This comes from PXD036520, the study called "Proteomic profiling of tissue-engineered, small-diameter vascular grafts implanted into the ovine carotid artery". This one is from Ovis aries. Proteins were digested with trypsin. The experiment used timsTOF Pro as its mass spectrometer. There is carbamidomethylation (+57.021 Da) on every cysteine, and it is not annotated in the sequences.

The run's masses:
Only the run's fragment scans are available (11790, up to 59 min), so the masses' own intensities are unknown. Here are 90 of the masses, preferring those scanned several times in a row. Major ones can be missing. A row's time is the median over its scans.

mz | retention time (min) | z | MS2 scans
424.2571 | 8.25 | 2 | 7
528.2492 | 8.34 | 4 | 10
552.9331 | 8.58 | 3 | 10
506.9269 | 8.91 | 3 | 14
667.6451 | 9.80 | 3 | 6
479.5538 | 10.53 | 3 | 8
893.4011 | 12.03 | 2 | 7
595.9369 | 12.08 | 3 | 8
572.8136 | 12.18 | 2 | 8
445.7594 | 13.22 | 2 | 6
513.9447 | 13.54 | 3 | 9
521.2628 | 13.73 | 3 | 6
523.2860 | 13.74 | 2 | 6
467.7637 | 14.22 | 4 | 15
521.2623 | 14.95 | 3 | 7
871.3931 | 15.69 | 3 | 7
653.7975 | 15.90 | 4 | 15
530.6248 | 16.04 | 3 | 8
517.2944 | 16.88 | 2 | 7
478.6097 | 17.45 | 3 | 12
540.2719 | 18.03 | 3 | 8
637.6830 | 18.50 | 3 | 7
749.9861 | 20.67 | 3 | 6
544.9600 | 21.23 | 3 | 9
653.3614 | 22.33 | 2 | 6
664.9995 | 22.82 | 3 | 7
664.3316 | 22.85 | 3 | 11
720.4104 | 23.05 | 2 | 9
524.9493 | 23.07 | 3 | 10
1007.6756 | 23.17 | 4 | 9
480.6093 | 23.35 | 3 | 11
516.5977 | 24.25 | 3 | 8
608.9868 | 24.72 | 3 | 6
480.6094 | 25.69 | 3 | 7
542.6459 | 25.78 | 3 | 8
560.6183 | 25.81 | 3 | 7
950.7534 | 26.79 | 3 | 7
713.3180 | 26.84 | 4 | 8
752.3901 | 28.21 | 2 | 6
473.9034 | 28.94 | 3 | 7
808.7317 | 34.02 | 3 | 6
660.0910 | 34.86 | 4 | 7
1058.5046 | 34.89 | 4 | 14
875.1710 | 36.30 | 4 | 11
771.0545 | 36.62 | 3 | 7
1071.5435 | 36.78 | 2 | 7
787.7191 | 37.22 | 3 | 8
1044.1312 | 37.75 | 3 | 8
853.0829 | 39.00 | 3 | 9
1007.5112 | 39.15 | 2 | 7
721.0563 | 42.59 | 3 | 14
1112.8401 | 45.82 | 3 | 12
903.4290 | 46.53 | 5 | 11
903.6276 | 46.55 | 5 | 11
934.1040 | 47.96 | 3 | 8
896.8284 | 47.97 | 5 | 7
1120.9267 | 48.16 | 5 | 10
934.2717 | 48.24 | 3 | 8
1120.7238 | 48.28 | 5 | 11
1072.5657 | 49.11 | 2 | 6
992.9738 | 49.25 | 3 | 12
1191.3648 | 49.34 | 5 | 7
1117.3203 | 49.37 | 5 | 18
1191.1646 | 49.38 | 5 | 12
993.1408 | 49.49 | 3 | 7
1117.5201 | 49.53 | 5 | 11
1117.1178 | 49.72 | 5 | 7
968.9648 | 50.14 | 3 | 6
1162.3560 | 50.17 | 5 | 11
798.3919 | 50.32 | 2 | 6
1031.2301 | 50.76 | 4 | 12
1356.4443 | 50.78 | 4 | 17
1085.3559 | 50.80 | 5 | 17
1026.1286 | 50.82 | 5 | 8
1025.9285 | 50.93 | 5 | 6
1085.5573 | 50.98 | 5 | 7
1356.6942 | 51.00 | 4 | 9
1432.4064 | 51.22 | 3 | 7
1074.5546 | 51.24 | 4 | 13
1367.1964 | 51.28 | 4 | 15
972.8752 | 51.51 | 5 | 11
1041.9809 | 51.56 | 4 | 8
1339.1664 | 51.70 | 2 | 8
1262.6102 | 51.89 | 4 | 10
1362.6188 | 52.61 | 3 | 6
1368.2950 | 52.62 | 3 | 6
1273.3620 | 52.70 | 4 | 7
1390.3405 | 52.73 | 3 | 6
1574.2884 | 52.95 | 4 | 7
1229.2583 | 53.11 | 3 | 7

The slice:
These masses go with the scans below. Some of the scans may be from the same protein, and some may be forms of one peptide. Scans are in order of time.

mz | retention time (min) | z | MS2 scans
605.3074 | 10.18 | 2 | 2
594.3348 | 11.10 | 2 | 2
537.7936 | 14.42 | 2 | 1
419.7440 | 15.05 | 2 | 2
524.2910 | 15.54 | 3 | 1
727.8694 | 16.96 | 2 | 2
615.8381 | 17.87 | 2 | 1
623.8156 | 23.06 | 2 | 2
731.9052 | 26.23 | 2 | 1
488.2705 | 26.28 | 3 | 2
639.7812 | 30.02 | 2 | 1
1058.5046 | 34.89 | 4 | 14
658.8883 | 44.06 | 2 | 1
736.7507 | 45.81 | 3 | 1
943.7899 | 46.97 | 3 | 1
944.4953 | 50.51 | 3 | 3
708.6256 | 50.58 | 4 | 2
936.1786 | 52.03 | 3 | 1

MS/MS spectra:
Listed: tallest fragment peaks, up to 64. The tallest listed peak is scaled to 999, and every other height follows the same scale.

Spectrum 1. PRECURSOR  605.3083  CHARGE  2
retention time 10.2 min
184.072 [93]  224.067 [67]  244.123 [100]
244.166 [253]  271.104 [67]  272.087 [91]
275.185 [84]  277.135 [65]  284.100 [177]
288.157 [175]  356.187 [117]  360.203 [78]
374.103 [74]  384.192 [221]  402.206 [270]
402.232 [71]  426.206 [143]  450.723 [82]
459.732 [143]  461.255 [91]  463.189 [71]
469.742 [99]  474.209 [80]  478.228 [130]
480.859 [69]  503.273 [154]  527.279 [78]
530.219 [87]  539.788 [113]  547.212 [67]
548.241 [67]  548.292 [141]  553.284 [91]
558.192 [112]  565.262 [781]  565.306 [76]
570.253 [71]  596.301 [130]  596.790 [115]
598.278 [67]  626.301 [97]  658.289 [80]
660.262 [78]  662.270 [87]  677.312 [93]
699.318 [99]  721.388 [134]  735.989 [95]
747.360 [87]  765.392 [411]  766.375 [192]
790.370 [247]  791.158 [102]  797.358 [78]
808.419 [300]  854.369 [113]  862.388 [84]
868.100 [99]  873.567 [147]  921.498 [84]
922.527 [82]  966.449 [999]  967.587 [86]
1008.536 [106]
Peak identities:
- 184.072: b2-H2O
- 244.166: y2
- 271.104: b3-H2O
- 272.087: b3-NH3
- 288.157: internal SSI
- 384.192: b4-H2O
- 461.255: y8²⁺
- 478.228: internal SFKD
- 548.292: y10²⁺
- 596.301: p-H2O²⁺
- 596.790: p-NH3²⁺
- 721.388: y6
- 808.419: y7
- 921.498: y8
- 966.449: b9
- 1008.536: y9
Suggested sequence: NSSISSFKDPK [very strong]
From: Uncharacterized protein (JEQ12_002032, A0A6P3TK65)

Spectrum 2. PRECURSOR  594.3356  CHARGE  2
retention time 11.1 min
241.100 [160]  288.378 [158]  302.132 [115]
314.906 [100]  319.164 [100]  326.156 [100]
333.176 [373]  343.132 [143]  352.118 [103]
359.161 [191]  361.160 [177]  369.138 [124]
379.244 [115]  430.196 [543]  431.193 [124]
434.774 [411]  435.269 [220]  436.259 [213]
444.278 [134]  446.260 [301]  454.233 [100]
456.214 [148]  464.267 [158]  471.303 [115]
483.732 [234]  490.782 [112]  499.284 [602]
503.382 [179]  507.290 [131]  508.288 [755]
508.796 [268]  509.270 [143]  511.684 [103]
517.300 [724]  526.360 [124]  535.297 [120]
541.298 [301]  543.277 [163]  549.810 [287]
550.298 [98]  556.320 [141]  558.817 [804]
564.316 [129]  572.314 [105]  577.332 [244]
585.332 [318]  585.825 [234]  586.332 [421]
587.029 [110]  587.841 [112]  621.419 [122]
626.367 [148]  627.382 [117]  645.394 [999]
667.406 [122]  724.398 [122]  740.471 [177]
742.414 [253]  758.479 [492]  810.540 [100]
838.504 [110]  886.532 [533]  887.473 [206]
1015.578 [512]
Peak identities:
- 302.132: b3
- 333.176: y3
- 430.196: b4
- 434.774: y8-H2O²⁺
- 446.260: y4
- 499.284: y5-H2O
- 508.288: y9²⁺
- 517.300: y5
- 543.277: b5
- 549.810: y10-H2O²⁺
- 550.298: y10-NH3²⁺
- 558.817: y10²⁺
- 585.332: p-H2O²⁺
- 585.825: p-NH3²⁺
- 627.382: y6-H2O
- 645.394: y6
- 724.398: b7-H2O
- 740.471: y7-H2O
- 742.414: b7
- 758.479: y7
- 886.532: y8
- 1015.578: y9
Suggested sequence: ATEQLKALGEK [very strong]
From: Apolipoprotein A1 (APOA1, A0AC11CS51)

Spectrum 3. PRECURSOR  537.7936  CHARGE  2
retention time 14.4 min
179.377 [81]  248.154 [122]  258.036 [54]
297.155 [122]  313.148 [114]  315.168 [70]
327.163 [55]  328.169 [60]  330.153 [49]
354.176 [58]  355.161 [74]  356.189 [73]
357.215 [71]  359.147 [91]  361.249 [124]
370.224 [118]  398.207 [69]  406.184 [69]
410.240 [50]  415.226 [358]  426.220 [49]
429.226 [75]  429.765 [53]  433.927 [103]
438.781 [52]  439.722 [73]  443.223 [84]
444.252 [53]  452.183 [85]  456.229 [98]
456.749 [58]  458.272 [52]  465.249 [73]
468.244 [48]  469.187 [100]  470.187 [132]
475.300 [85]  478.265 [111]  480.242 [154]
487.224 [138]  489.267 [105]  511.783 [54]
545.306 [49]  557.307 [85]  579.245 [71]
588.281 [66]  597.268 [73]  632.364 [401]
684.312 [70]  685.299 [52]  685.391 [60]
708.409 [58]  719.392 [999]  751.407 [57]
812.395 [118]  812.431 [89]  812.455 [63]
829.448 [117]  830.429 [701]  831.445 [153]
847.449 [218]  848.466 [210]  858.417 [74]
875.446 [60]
Peak identities:
- 297.155: internal VQS-H2O
- 315.168: internal VQS
- 356.189: b4
- 361.249: y3
- 415.226: y8-H2O²⁺
- 443.223: b5
- 465.249: y9-NH3²⁺
- 632.364: y6
- 719.392: y7
- 829.448: y8-H2O
- 830.429: y8-NH3
- 847.449: y8
Suggested sequence: GAVQSGVDLTK [strong]
From: Perilipin (JEQ12_016448, A0A836D2Z6)

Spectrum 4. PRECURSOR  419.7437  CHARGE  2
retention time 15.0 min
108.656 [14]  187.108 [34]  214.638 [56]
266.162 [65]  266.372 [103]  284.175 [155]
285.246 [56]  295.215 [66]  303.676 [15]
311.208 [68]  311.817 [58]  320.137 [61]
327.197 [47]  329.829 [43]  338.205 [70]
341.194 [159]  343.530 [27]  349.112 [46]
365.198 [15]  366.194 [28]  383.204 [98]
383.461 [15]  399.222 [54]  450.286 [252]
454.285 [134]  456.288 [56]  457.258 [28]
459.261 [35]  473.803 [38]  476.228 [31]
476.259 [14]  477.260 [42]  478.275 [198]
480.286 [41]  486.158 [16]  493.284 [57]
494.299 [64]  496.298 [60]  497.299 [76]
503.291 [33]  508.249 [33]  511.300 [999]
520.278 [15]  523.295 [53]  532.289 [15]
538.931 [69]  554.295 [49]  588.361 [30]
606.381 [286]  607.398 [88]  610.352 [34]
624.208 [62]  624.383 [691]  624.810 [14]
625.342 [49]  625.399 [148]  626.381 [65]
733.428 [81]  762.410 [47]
Peak identities:
- 187.108: a2
- 266.162: y2-H2O
- 284.175: y2
- 341.194: y3
- 480.286: b5-H2O
- 511.300: y5
- 624.383: y6
Suggested sequence: DVLGLGHK [very strong]
From: 6-phosphogluconate dehydrogenase, decarboxylating (PGD, P00349)

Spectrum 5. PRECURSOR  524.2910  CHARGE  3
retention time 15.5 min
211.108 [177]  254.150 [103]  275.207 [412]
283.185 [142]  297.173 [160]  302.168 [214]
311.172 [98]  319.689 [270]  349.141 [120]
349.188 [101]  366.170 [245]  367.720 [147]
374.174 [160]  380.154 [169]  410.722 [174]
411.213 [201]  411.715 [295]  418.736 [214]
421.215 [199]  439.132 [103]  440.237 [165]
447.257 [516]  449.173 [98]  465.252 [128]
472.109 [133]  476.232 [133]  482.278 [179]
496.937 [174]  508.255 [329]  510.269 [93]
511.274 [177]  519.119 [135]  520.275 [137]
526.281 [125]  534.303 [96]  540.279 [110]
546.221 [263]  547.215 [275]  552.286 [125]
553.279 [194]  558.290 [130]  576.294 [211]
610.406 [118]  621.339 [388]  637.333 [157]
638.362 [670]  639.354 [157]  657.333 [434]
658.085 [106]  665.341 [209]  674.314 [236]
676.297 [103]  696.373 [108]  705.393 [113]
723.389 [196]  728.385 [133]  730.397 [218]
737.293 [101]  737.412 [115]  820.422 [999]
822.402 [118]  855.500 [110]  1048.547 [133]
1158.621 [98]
Peak identities:
- 254.150: b5-NH3²⁺
- 275.207: y2
- 311.172: b6-NH3²⁺
- 319.689: b6²⁺
- 367.720: b7-NH3²⁺
- 374.174: internal PFE
- 410.722: y7²⁺
- 447.257: y4
- 546.221: internal PFEGD
- 558.290: y5-H2O
- 576.294: y5
- 621.339: b6-NH3
- 638.362: b6
- 665.341: y12²⁺
- 674.314: internal PFEGDK
- 820.422: y7
Suggested sequence: LKGPQNIPFEGDKK [strong]
From: 6-phosphogluconate dehydrogenase, decarboxylating (PGD, P00349)

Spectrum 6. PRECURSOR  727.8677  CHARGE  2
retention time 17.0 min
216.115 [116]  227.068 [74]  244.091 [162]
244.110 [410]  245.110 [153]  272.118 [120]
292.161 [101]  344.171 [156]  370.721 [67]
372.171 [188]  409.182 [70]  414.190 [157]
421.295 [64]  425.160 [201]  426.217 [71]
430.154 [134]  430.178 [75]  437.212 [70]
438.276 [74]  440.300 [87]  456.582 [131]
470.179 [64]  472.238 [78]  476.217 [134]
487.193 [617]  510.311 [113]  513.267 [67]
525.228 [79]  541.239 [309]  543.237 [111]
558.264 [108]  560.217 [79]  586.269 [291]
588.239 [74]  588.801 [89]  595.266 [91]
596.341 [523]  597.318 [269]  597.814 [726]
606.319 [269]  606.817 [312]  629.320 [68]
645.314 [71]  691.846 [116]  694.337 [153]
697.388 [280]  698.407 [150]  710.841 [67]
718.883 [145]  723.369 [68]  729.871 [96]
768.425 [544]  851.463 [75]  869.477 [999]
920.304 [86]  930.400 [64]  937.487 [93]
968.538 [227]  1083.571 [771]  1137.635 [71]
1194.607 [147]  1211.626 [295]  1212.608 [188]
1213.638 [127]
Peak identities:
- 216.115: a2
- 244.091: internal QD
- 244.110: b2
- 344.171: a3
- 372.171: b3
- 438.276: y3
- 487.193: b4
- 586.269: b5
- 596.341: y5
- 597.318: y11-H2O²⁺
- 597.814: y11-NH3²⁺
- 606.319: y11²⁺
- 606.817: y11²⁺ 13C
- 697.388: y6
- 768.425: y7
- 851.463: y8-H2O
- 869.477: y8
- 968.538: y9
- 1083.571: y10
- 1194.607: y11-NH3
- 1211.626: y11
Suggested sequence: GWQDVTATSAYKK [very strong]
From: Uncharacterized protein (JEQ12_019401, A0A6P7ECJ9)

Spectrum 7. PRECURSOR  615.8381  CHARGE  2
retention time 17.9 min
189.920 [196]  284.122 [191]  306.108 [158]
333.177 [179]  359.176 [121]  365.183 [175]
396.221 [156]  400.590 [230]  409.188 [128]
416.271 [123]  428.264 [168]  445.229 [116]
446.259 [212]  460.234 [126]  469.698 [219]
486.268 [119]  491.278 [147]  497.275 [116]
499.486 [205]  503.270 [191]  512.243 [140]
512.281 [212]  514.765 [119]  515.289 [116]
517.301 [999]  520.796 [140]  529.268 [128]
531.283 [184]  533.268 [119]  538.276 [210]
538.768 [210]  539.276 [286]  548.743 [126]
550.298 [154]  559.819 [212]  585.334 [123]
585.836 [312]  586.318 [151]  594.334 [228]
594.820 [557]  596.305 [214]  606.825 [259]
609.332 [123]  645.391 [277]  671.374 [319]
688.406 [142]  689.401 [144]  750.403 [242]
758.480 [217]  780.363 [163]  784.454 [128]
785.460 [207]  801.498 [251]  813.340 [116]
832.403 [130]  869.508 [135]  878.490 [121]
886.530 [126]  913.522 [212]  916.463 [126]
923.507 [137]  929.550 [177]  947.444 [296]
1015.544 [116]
Compared with scan 2, this peptide measures about 43.01 Da heavier. Shared peaks include scan 2's y3, y4 and y5. Shifted by that mass: that scan's y6 to 688.406, y7 to 801.498, y8 to 929.550.
Peak identities:
- 284.122: b3-H2O
- 333.177: y3
- 446.259: y4
- 517.301: y5
- 520.796: y9-H2O²⁺
- 606.825: p-H2O²⁺
- 671.374: y6-NH3
- 688.406: y6
- 784.454: y7-NH3
- 801.498: y7
- 929.550: y8
Suggested sequence: ATEQLK[Carbamyl]ALGEK [moderate]; alternatively [Carbamyl]-ATEQLKALGEK [very weak]
These differ only in where the modification sits.
From: Apolipoprotein A1 (APOA1, A0AC11CS51)

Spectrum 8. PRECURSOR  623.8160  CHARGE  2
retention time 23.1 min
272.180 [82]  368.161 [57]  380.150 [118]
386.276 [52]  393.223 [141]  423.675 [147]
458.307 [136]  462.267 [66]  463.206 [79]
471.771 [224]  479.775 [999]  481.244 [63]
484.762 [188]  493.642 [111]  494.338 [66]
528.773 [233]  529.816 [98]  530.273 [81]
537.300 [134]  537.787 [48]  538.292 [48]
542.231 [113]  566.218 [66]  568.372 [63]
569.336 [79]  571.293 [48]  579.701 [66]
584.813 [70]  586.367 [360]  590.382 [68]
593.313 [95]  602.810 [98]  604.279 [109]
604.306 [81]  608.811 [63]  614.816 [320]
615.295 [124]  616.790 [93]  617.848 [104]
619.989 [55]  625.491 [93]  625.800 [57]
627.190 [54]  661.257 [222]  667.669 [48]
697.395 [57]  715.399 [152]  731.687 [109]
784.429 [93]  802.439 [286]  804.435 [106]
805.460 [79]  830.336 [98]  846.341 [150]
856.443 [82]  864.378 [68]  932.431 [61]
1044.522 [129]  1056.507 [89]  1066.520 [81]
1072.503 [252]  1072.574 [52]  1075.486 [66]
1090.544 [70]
Peak identities:
- 423.675: b7²⁺
- 458.307: y4
- 479.775: y8²⁺
- 528.773: y9-NH3²⁺
- 569.336: y5-NH3
- 586.367: y5
- 614.816: p-H2O²⁺
- 615.295: p-NH3²⁺
- 661.257: b5
- 697.395: y6-H2O
- 715.399: y6
- 784.429: y7-H2O
- 802.439: y7
- 846.341: b7
- 1072.503: b9
Suggested sequence: [Acetyl]-MDRSEQGLLR [very strong]
From: Uncharacterized protein (JEQ12_019401, A0A6P7ECJ9)

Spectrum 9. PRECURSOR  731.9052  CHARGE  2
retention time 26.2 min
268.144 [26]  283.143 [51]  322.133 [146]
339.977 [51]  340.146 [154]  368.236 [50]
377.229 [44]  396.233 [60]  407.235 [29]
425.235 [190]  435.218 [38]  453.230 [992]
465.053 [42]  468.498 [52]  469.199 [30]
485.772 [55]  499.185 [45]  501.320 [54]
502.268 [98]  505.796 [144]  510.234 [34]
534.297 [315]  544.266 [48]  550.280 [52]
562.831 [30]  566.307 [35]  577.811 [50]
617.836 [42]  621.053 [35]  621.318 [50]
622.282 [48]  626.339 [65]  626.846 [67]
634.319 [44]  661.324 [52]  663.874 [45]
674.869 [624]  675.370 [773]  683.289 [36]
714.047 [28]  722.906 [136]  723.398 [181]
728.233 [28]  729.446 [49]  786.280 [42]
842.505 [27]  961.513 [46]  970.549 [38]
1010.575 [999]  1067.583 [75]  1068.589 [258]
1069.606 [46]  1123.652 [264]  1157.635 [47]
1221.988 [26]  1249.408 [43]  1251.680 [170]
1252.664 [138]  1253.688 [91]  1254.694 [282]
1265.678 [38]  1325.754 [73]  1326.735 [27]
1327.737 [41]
Peak identities:
- 322.133: b3-H2O
- 340.146: b3
- 425.235: a4
- 435.218: b4-H2O
- 453.230: b4
- 502.268: y4
- 505.796: y9²⁺
- 550.280: b5
- 621.318: b6
- 722.906: p-H2O²⁺
- 723.398: p-NH3²⁺
- 961.513: b9
- 1010.575: y9
- 1123.652: y10
- 1254.694: y11
- 1325.754: y12
Suggested sequence: HAMLPANLIQAQR [very strong]
From: 6-phosphogluconate dehydrogenase, decarboxylating (PGD, P00349)

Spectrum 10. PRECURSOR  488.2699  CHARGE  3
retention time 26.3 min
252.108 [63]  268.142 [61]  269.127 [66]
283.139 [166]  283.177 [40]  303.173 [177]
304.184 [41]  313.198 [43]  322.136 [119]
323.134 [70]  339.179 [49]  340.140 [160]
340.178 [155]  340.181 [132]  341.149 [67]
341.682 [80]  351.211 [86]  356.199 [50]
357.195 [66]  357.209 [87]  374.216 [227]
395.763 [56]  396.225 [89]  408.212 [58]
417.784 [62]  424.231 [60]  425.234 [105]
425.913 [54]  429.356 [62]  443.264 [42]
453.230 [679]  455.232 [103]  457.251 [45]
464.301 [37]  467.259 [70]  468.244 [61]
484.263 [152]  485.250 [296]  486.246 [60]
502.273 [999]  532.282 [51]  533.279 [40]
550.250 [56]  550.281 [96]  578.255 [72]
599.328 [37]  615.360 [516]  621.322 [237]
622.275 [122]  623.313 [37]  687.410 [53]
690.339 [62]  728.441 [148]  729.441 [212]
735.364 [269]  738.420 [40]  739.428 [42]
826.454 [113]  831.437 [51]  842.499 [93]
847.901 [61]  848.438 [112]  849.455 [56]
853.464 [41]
Same neutral mass as scan 9, at another charge and at about the same time. Shared peaks include scan 9's b3, b4, b5, b6 and y4.
Peak identities:
- 283.139: internal PAN
- 303.173: y2
- 322.136: b3-H2O
- 340.140: b3
- 357.195: y3-NH3
- 374.216: y3
- 396.225: internal LPAN
- 425.234: a4
- 453.230: b4
- 484.263: y4-H2O
- 485.250: y4-NH3
- 502.273: y4
- 550.281: b5
- 615.360: y5
- 621.322: b6
- 728.441: y6
- 735.364: b7
- 842.499: y7
- 848.438: b8
Suggested sequence: HAMLPANLIQAQR [very strong]
From: 6-phosphogluconate dehydrogenase, decarboxylating (PGD, P00349)

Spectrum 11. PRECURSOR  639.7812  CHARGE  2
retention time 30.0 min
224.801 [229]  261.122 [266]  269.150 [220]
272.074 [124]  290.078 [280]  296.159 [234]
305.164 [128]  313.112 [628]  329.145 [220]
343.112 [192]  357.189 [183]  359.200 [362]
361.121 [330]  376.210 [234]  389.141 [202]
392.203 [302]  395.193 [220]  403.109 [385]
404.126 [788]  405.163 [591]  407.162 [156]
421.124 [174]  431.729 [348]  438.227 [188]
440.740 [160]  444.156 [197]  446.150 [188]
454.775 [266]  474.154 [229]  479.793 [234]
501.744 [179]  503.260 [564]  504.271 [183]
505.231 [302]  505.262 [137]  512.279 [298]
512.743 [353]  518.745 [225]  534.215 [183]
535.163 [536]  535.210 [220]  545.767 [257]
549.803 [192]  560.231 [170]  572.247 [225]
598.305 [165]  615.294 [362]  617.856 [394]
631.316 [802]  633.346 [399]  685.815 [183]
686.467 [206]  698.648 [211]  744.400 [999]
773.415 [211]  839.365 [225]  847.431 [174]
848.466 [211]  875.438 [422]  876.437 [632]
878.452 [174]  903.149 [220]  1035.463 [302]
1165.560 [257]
Peak identities:
- 329.145: internal QAE
- 357.189: y3-H2O
- 403.109: internal ECM-H2O
- 404.126: b3
- 405.163: internal CML
- 421.124: internal ECM
- 438.227: y7²⁺
- 503.260: y4
- 535.163: b4
- 631.316: y5
- 744.400: y6
- 875.438: y7
- 1035.463: y8
Suggested sequence: [Carbamyl]-AECMLQQAER [strong]
From: Uncharacterized protein (JEQ12_002032, A0A6P3TK65)

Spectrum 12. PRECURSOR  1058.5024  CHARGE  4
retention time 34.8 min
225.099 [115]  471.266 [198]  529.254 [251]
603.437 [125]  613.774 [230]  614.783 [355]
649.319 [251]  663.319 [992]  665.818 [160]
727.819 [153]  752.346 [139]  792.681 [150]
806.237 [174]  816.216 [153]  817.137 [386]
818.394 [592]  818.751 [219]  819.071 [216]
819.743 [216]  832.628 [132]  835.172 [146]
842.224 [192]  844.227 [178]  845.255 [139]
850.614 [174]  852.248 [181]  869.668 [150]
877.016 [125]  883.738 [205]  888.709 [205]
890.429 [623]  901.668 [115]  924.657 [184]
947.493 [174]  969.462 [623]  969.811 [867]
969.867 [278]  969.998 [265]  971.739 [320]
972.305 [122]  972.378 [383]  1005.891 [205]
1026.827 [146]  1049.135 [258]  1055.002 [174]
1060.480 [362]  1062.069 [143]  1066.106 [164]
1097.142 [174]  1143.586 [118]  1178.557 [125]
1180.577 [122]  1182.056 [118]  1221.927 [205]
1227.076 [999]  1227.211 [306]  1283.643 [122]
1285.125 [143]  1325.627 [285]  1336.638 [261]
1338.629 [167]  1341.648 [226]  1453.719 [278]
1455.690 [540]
Peak identities: nothing assigned
Suggested sequence: no peptide assigned

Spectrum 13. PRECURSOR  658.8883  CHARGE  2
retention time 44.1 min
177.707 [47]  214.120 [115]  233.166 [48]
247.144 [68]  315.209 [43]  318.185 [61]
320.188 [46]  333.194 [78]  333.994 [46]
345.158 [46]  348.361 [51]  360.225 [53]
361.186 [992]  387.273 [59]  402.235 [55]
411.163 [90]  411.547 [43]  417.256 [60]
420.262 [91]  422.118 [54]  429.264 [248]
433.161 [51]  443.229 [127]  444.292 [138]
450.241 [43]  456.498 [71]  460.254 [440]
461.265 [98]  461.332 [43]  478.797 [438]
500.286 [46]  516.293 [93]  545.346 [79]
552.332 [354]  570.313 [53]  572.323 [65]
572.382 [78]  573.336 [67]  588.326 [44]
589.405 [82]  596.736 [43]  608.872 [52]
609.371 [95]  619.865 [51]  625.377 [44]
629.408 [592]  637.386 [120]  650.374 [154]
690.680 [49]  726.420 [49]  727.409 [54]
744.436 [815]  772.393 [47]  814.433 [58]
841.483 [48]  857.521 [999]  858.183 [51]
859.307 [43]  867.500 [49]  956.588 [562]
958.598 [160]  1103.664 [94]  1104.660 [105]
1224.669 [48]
Peak identities:
- 214.120: b2
- 247.144: internal FV
- 315.209: y6²⁺
- 333.194: a3
- 360.225: internal LFV
- 361.186: b3
- 387.273: y3
- 420.262: y8-H2O²⁺
- 429.264: y8²⁺
- 444.292: y4
- 460.254: b4
- 478.797: y9²⁺
- 545.346: a5
- 552.332: y10²⁺
- 572.382: y5
- 573.336: b5
- 608.872: y11²⁺
- 629.408: y6
- 650.374: p-NH3²⁺
- 726.420: y7-H2O
- 727.409: y7-NH3
- 744.436: y7
- 857.521: y8
- 956.588: y9
- 1103.664: y10
- 1104.660: y10 13C
Suggested sequence: [Carbamyl]-GLFVIDGKGVLR [strong]
From: Peroxiredoxin 2 (PRDX2, A0AC11D8D1)

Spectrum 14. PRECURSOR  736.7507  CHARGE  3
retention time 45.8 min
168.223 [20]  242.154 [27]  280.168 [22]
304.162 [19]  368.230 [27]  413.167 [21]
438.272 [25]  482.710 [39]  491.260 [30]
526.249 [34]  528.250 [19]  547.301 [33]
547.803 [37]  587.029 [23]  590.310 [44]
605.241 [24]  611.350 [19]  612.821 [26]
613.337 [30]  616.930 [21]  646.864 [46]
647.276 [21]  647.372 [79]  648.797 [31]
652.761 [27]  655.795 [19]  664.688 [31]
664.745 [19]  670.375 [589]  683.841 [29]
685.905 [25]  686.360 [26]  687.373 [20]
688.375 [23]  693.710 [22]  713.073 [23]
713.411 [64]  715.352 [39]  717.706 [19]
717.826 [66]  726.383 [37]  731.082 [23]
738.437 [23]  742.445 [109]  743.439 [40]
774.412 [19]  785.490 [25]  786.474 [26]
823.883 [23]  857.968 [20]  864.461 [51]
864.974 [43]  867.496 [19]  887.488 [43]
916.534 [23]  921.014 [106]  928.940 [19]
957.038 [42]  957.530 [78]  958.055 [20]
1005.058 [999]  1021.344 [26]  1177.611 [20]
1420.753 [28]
Peak identities:
- 280.168: b3-NH3
- 368.230: b4
- 526.249: internal PALED
- 646.864: b12²⁺
- 670.375: y18³⁺
- 685.905: y12²⁺
- 713.073: y19³⁺
- 731.082: p-NH3³⁺
- 742.445: y13²⁺
- 785.490: y7
- 864.461: y15²⁺
- 916.534: y8
- 921.014: y16²⁺
- 1005.058: y18²⁺
Suggested sequence: AKPALEDLRQGLMPVLESLK [strong]
From: Apolipoprotein A1 (APOA1, A0AC11CS51)

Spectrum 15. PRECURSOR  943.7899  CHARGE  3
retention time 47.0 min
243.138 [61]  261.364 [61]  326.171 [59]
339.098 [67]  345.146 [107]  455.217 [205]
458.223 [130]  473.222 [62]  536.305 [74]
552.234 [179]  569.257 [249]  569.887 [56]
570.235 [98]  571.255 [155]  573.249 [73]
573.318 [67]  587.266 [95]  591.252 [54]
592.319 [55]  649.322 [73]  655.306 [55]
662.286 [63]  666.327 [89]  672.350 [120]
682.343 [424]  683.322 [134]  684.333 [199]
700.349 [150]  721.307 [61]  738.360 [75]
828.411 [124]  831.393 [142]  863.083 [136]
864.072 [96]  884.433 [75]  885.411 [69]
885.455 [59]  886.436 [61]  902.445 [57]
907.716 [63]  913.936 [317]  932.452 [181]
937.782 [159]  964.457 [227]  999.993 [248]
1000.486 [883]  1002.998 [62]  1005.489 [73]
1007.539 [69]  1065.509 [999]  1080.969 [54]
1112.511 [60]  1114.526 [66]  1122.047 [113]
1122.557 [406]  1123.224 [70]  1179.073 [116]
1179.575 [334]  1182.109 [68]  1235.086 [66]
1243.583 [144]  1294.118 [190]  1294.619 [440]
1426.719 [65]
Peak identities:
- 243.138: b2
- 326.171: y5²⁺
- 455.217: b4-H2O
- 458.223: internal ITEN
- 473.222: b4
- 536.305: y4
- 569.257: b5-H2O
- 570.235: b5-NH3
- 587.266: b5
- 592.319: y10²⁺
- 682.343: b6-H2O
- 683.322: b6-NH3
- 700.349: b6
- 831.393: b7
- 863.083: y23³⁺
- 884.433: b8-H2O
- 885.411: b8-NH3
- 902.445: b8
- 913.936: y16²⁺
- 937.782: p-H2O³⁺
- 964.457: y17²⁺
- 999.993: y18²⁺
- 1065.509: y19²⁺
- 1122.047: y20²⁺
- 1179.073: y21²⁺
- 1235.086: y22-NH3²⁺
- 1243.583: y22²⁺
- 1294.118: y23²⁺
- 1294.619: y23²⁺ 13C
- 1426.719: y12
Suggested sequence: EITENLMATGDLDQDGKISFDEFIK [very strong]
From: Uncharacterized protein (JEQ12_002032, A0A6P3TK65)

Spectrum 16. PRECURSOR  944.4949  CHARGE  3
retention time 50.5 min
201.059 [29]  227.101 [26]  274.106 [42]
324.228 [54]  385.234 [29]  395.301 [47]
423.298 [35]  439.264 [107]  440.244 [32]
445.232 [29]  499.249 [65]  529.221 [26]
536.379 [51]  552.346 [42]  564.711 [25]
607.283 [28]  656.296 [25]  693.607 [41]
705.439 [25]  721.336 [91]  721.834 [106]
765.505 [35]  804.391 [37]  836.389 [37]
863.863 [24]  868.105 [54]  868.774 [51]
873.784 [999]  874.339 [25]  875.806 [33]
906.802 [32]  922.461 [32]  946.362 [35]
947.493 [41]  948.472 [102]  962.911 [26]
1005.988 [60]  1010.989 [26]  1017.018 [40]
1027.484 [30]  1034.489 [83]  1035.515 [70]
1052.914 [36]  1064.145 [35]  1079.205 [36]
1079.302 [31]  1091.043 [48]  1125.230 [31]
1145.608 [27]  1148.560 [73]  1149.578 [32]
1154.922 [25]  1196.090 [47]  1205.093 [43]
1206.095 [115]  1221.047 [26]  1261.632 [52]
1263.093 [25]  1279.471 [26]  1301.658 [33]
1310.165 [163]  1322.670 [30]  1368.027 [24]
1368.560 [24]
Peak identities:
- 324.228: internal PLL
- 395.301: a4
- 423.298: b4
- 445.232: y3-NH3
- 499.249: y7²⁺
- 536.379: b5
- 607.283: y9²⁺
- 721.336: y12²⁺
- 721.834: y12²⁺ 13C
- 906.802: y24³⁺
- 948.472: y16²⁺
- 1005.988: y17²⁺
- 1034.489: y18²⁺
- 1091.043: y19²⁺
- 1148.560: y20²⁺
- 1196.090: y21-H2O²⁺
- 1205.093: y21²⁺
- 1261.632: y22²⁺
- 1301.658: y23-NH3²⁺
- 1310.165: y23²⁺
Suggested sequence: LVPLLDIGDIIIDGGNSEYRDTMRR [strong]
From: 6-phosphogluconate dehydrogenase, decarboxylating (PGD, P00349)

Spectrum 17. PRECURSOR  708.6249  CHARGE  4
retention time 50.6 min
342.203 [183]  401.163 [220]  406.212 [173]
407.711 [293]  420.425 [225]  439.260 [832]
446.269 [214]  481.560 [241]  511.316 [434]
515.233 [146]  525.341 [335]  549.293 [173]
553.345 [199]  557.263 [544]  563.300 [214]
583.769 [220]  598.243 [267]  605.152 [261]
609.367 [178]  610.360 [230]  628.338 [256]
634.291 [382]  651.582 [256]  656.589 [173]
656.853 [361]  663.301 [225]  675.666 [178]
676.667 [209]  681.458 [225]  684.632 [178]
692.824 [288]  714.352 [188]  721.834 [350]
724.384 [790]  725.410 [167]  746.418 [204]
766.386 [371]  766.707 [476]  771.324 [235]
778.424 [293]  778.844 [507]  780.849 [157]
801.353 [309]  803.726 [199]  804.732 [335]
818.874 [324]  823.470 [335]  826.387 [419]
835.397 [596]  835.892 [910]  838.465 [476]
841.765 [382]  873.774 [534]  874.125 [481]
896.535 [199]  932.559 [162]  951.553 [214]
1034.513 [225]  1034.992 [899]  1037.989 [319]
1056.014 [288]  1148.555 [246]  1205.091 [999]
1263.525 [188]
Peak identities:
- 342.203: internal LLD
- 401.163: internal DIGD
- 557.263: y14³⁺
- 563.300: y4
- 692.824: y11²⁺
- 778.844: y13²⁺
- 803.726: y21³⁺
- 826.387: y14-H2O²⁺
- 835.397: y14²⁺
- 835.892: y14²⁺ 13C
- 873.774: y23³⁺
- 1034.513: y18²⁺
- 1148.555: y20²⁺
- 1205.091: y21²⁺
Suggested sequence: LVPLLDIGDIIIDGGNSEYRDTMRR [strong]
From: 6-phosphogluconate dehydrogenase, decarboxylating (PGD, P00349)

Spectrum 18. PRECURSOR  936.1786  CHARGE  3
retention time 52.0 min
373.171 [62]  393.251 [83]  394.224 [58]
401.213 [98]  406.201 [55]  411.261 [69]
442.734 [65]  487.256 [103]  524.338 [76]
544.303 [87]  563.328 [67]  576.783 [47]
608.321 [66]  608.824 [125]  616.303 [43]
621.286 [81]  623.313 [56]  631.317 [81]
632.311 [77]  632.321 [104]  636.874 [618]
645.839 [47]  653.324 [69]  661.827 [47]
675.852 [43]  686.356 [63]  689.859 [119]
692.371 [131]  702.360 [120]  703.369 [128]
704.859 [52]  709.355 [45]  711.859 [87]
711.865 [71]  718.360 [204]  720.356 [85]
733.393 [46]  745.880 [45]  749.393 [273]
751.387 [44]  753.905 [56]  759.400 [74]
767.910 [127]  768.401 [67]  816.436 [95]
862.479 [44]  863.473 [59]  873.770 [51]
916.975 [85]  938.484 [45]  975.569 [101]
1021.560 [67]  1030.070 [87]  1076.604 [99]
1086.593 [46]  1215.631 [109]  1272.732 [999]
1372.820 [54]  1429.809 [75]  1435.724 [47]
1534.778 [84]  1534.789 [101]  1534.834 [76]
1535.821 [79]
Peak identities:
- 411.261: internal PVTL
- 442.734: b9-H2O²⁺
- 487.256: b10²⁺
- 563.328: y5
- 608.321: b12²⁺
- 631.317: b6
- 636.874: y12²⁺
- 689.859: b13²⁺
- 692.371: y6
- 702.360: b7
- 709.355: b14-H2O²⁺
- 718.360: b14²⁺
- 749.393: y7
- 759.400: b15-NH3²⁺
- 767.910: b15²⁺
- 816.436: b16²⁺
- 862.479: y8
- 975.569: y9
- 1076.604: y10
- 1086.593: b11
- 1215.631: b12
- 1272.732: y12
- 1435.724: b14
- 1534.789: b15
Suggested sequence: GTGKWTAISALEYGVPVTLIGEAVFAR [very strong]
From: 6-phosphogluconate dehydrogenase, decarboxylating (PGD, P00349)

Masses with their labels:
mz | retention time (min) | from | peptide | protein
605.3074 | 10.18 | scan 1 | NSSISSFKDPK | Uncharacterized protein (A0A6P3TK65)
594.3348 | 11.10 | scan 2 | ATEQLKALGEK | APOA1
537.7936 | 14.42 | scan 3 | GAVQSGVDLTK | Perilipin (A0A836D2Z6)
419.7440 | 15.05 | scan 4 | DVLGLGHK | PGD
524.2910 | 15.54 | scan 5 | LKGPQNIPFEGDKK | PGD
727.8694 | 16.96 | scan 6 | GWQDVTATSAYKK | Uncharacterized protein (A0A6P7ECJ9)
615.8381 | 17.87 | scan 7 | ATEQLK[Carbamyl]ALGEK (site uncertain) | APOA1
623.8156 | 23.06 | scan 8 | [Acetyl]-MDRSEQGLLR | Uncharacterized protein (A0A6P7ECJ9)
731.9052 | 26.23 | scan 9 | HAMLPANLIQAQR | PGD
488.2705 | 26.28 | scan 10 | HAMLPANLIQAQR | PGD
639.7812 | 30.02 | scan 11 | [Carbamyl]-AECMLQQAER | Uncharacterized protein (A0A6P3TK65)
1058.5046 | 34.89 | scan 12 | unknown | -
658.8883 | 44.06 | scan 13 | [Carbamyl]-GLFVIDGKGVLR | PRDX2
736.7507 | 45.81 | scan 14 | AKPALEDLRQGLMPVLESLK | APOA1
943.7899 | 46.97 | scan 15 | EITENLMATGDLDQDGKISFDEFIK | Uncharacterized protein (A0A6P3TK65)
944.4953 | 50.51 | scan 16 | LVPLLDIGDIIIDGGNSEYRDTMRR | PGD
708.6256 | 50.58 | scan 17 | LVPLLDIGDIIIDGGNSEYRDTMRR | PGD
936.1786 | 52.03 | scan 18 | GTGKWTAISALEYGVPVTLIGEAVFAR | PGD

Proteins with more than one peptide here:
- Scans 1, 11 and 15: 3 peptides of Uncharacterized protein (JEQ12_002032, A0A6P3TK65). These scans cover residues 52-76, 334-343 and 535-545 of its 627 residues.
- Scans 2, 7 and 14: 2 peptides of Apolipoprotein A1 (APOA1, A0AC11CS51). These scans cover residues 203-233 of its 250 residues.
- Scans 4, 5, 9, 10, 16, 17 and 18: 5 peptides of 6-phosphogluconate dehydrogenase, decarboxylating (PGD, P00349). These scans cover residues 88-112, 207-214, 262-288, 304-317 and 435-447 of its 483 residues.
- Scans 6 and 8: 2 peptides of Uncharacterized protein (JEQ12_019401, A0A6P7ECJ9). These scans cover residues 1-10 and 86-98 of its 184 residues.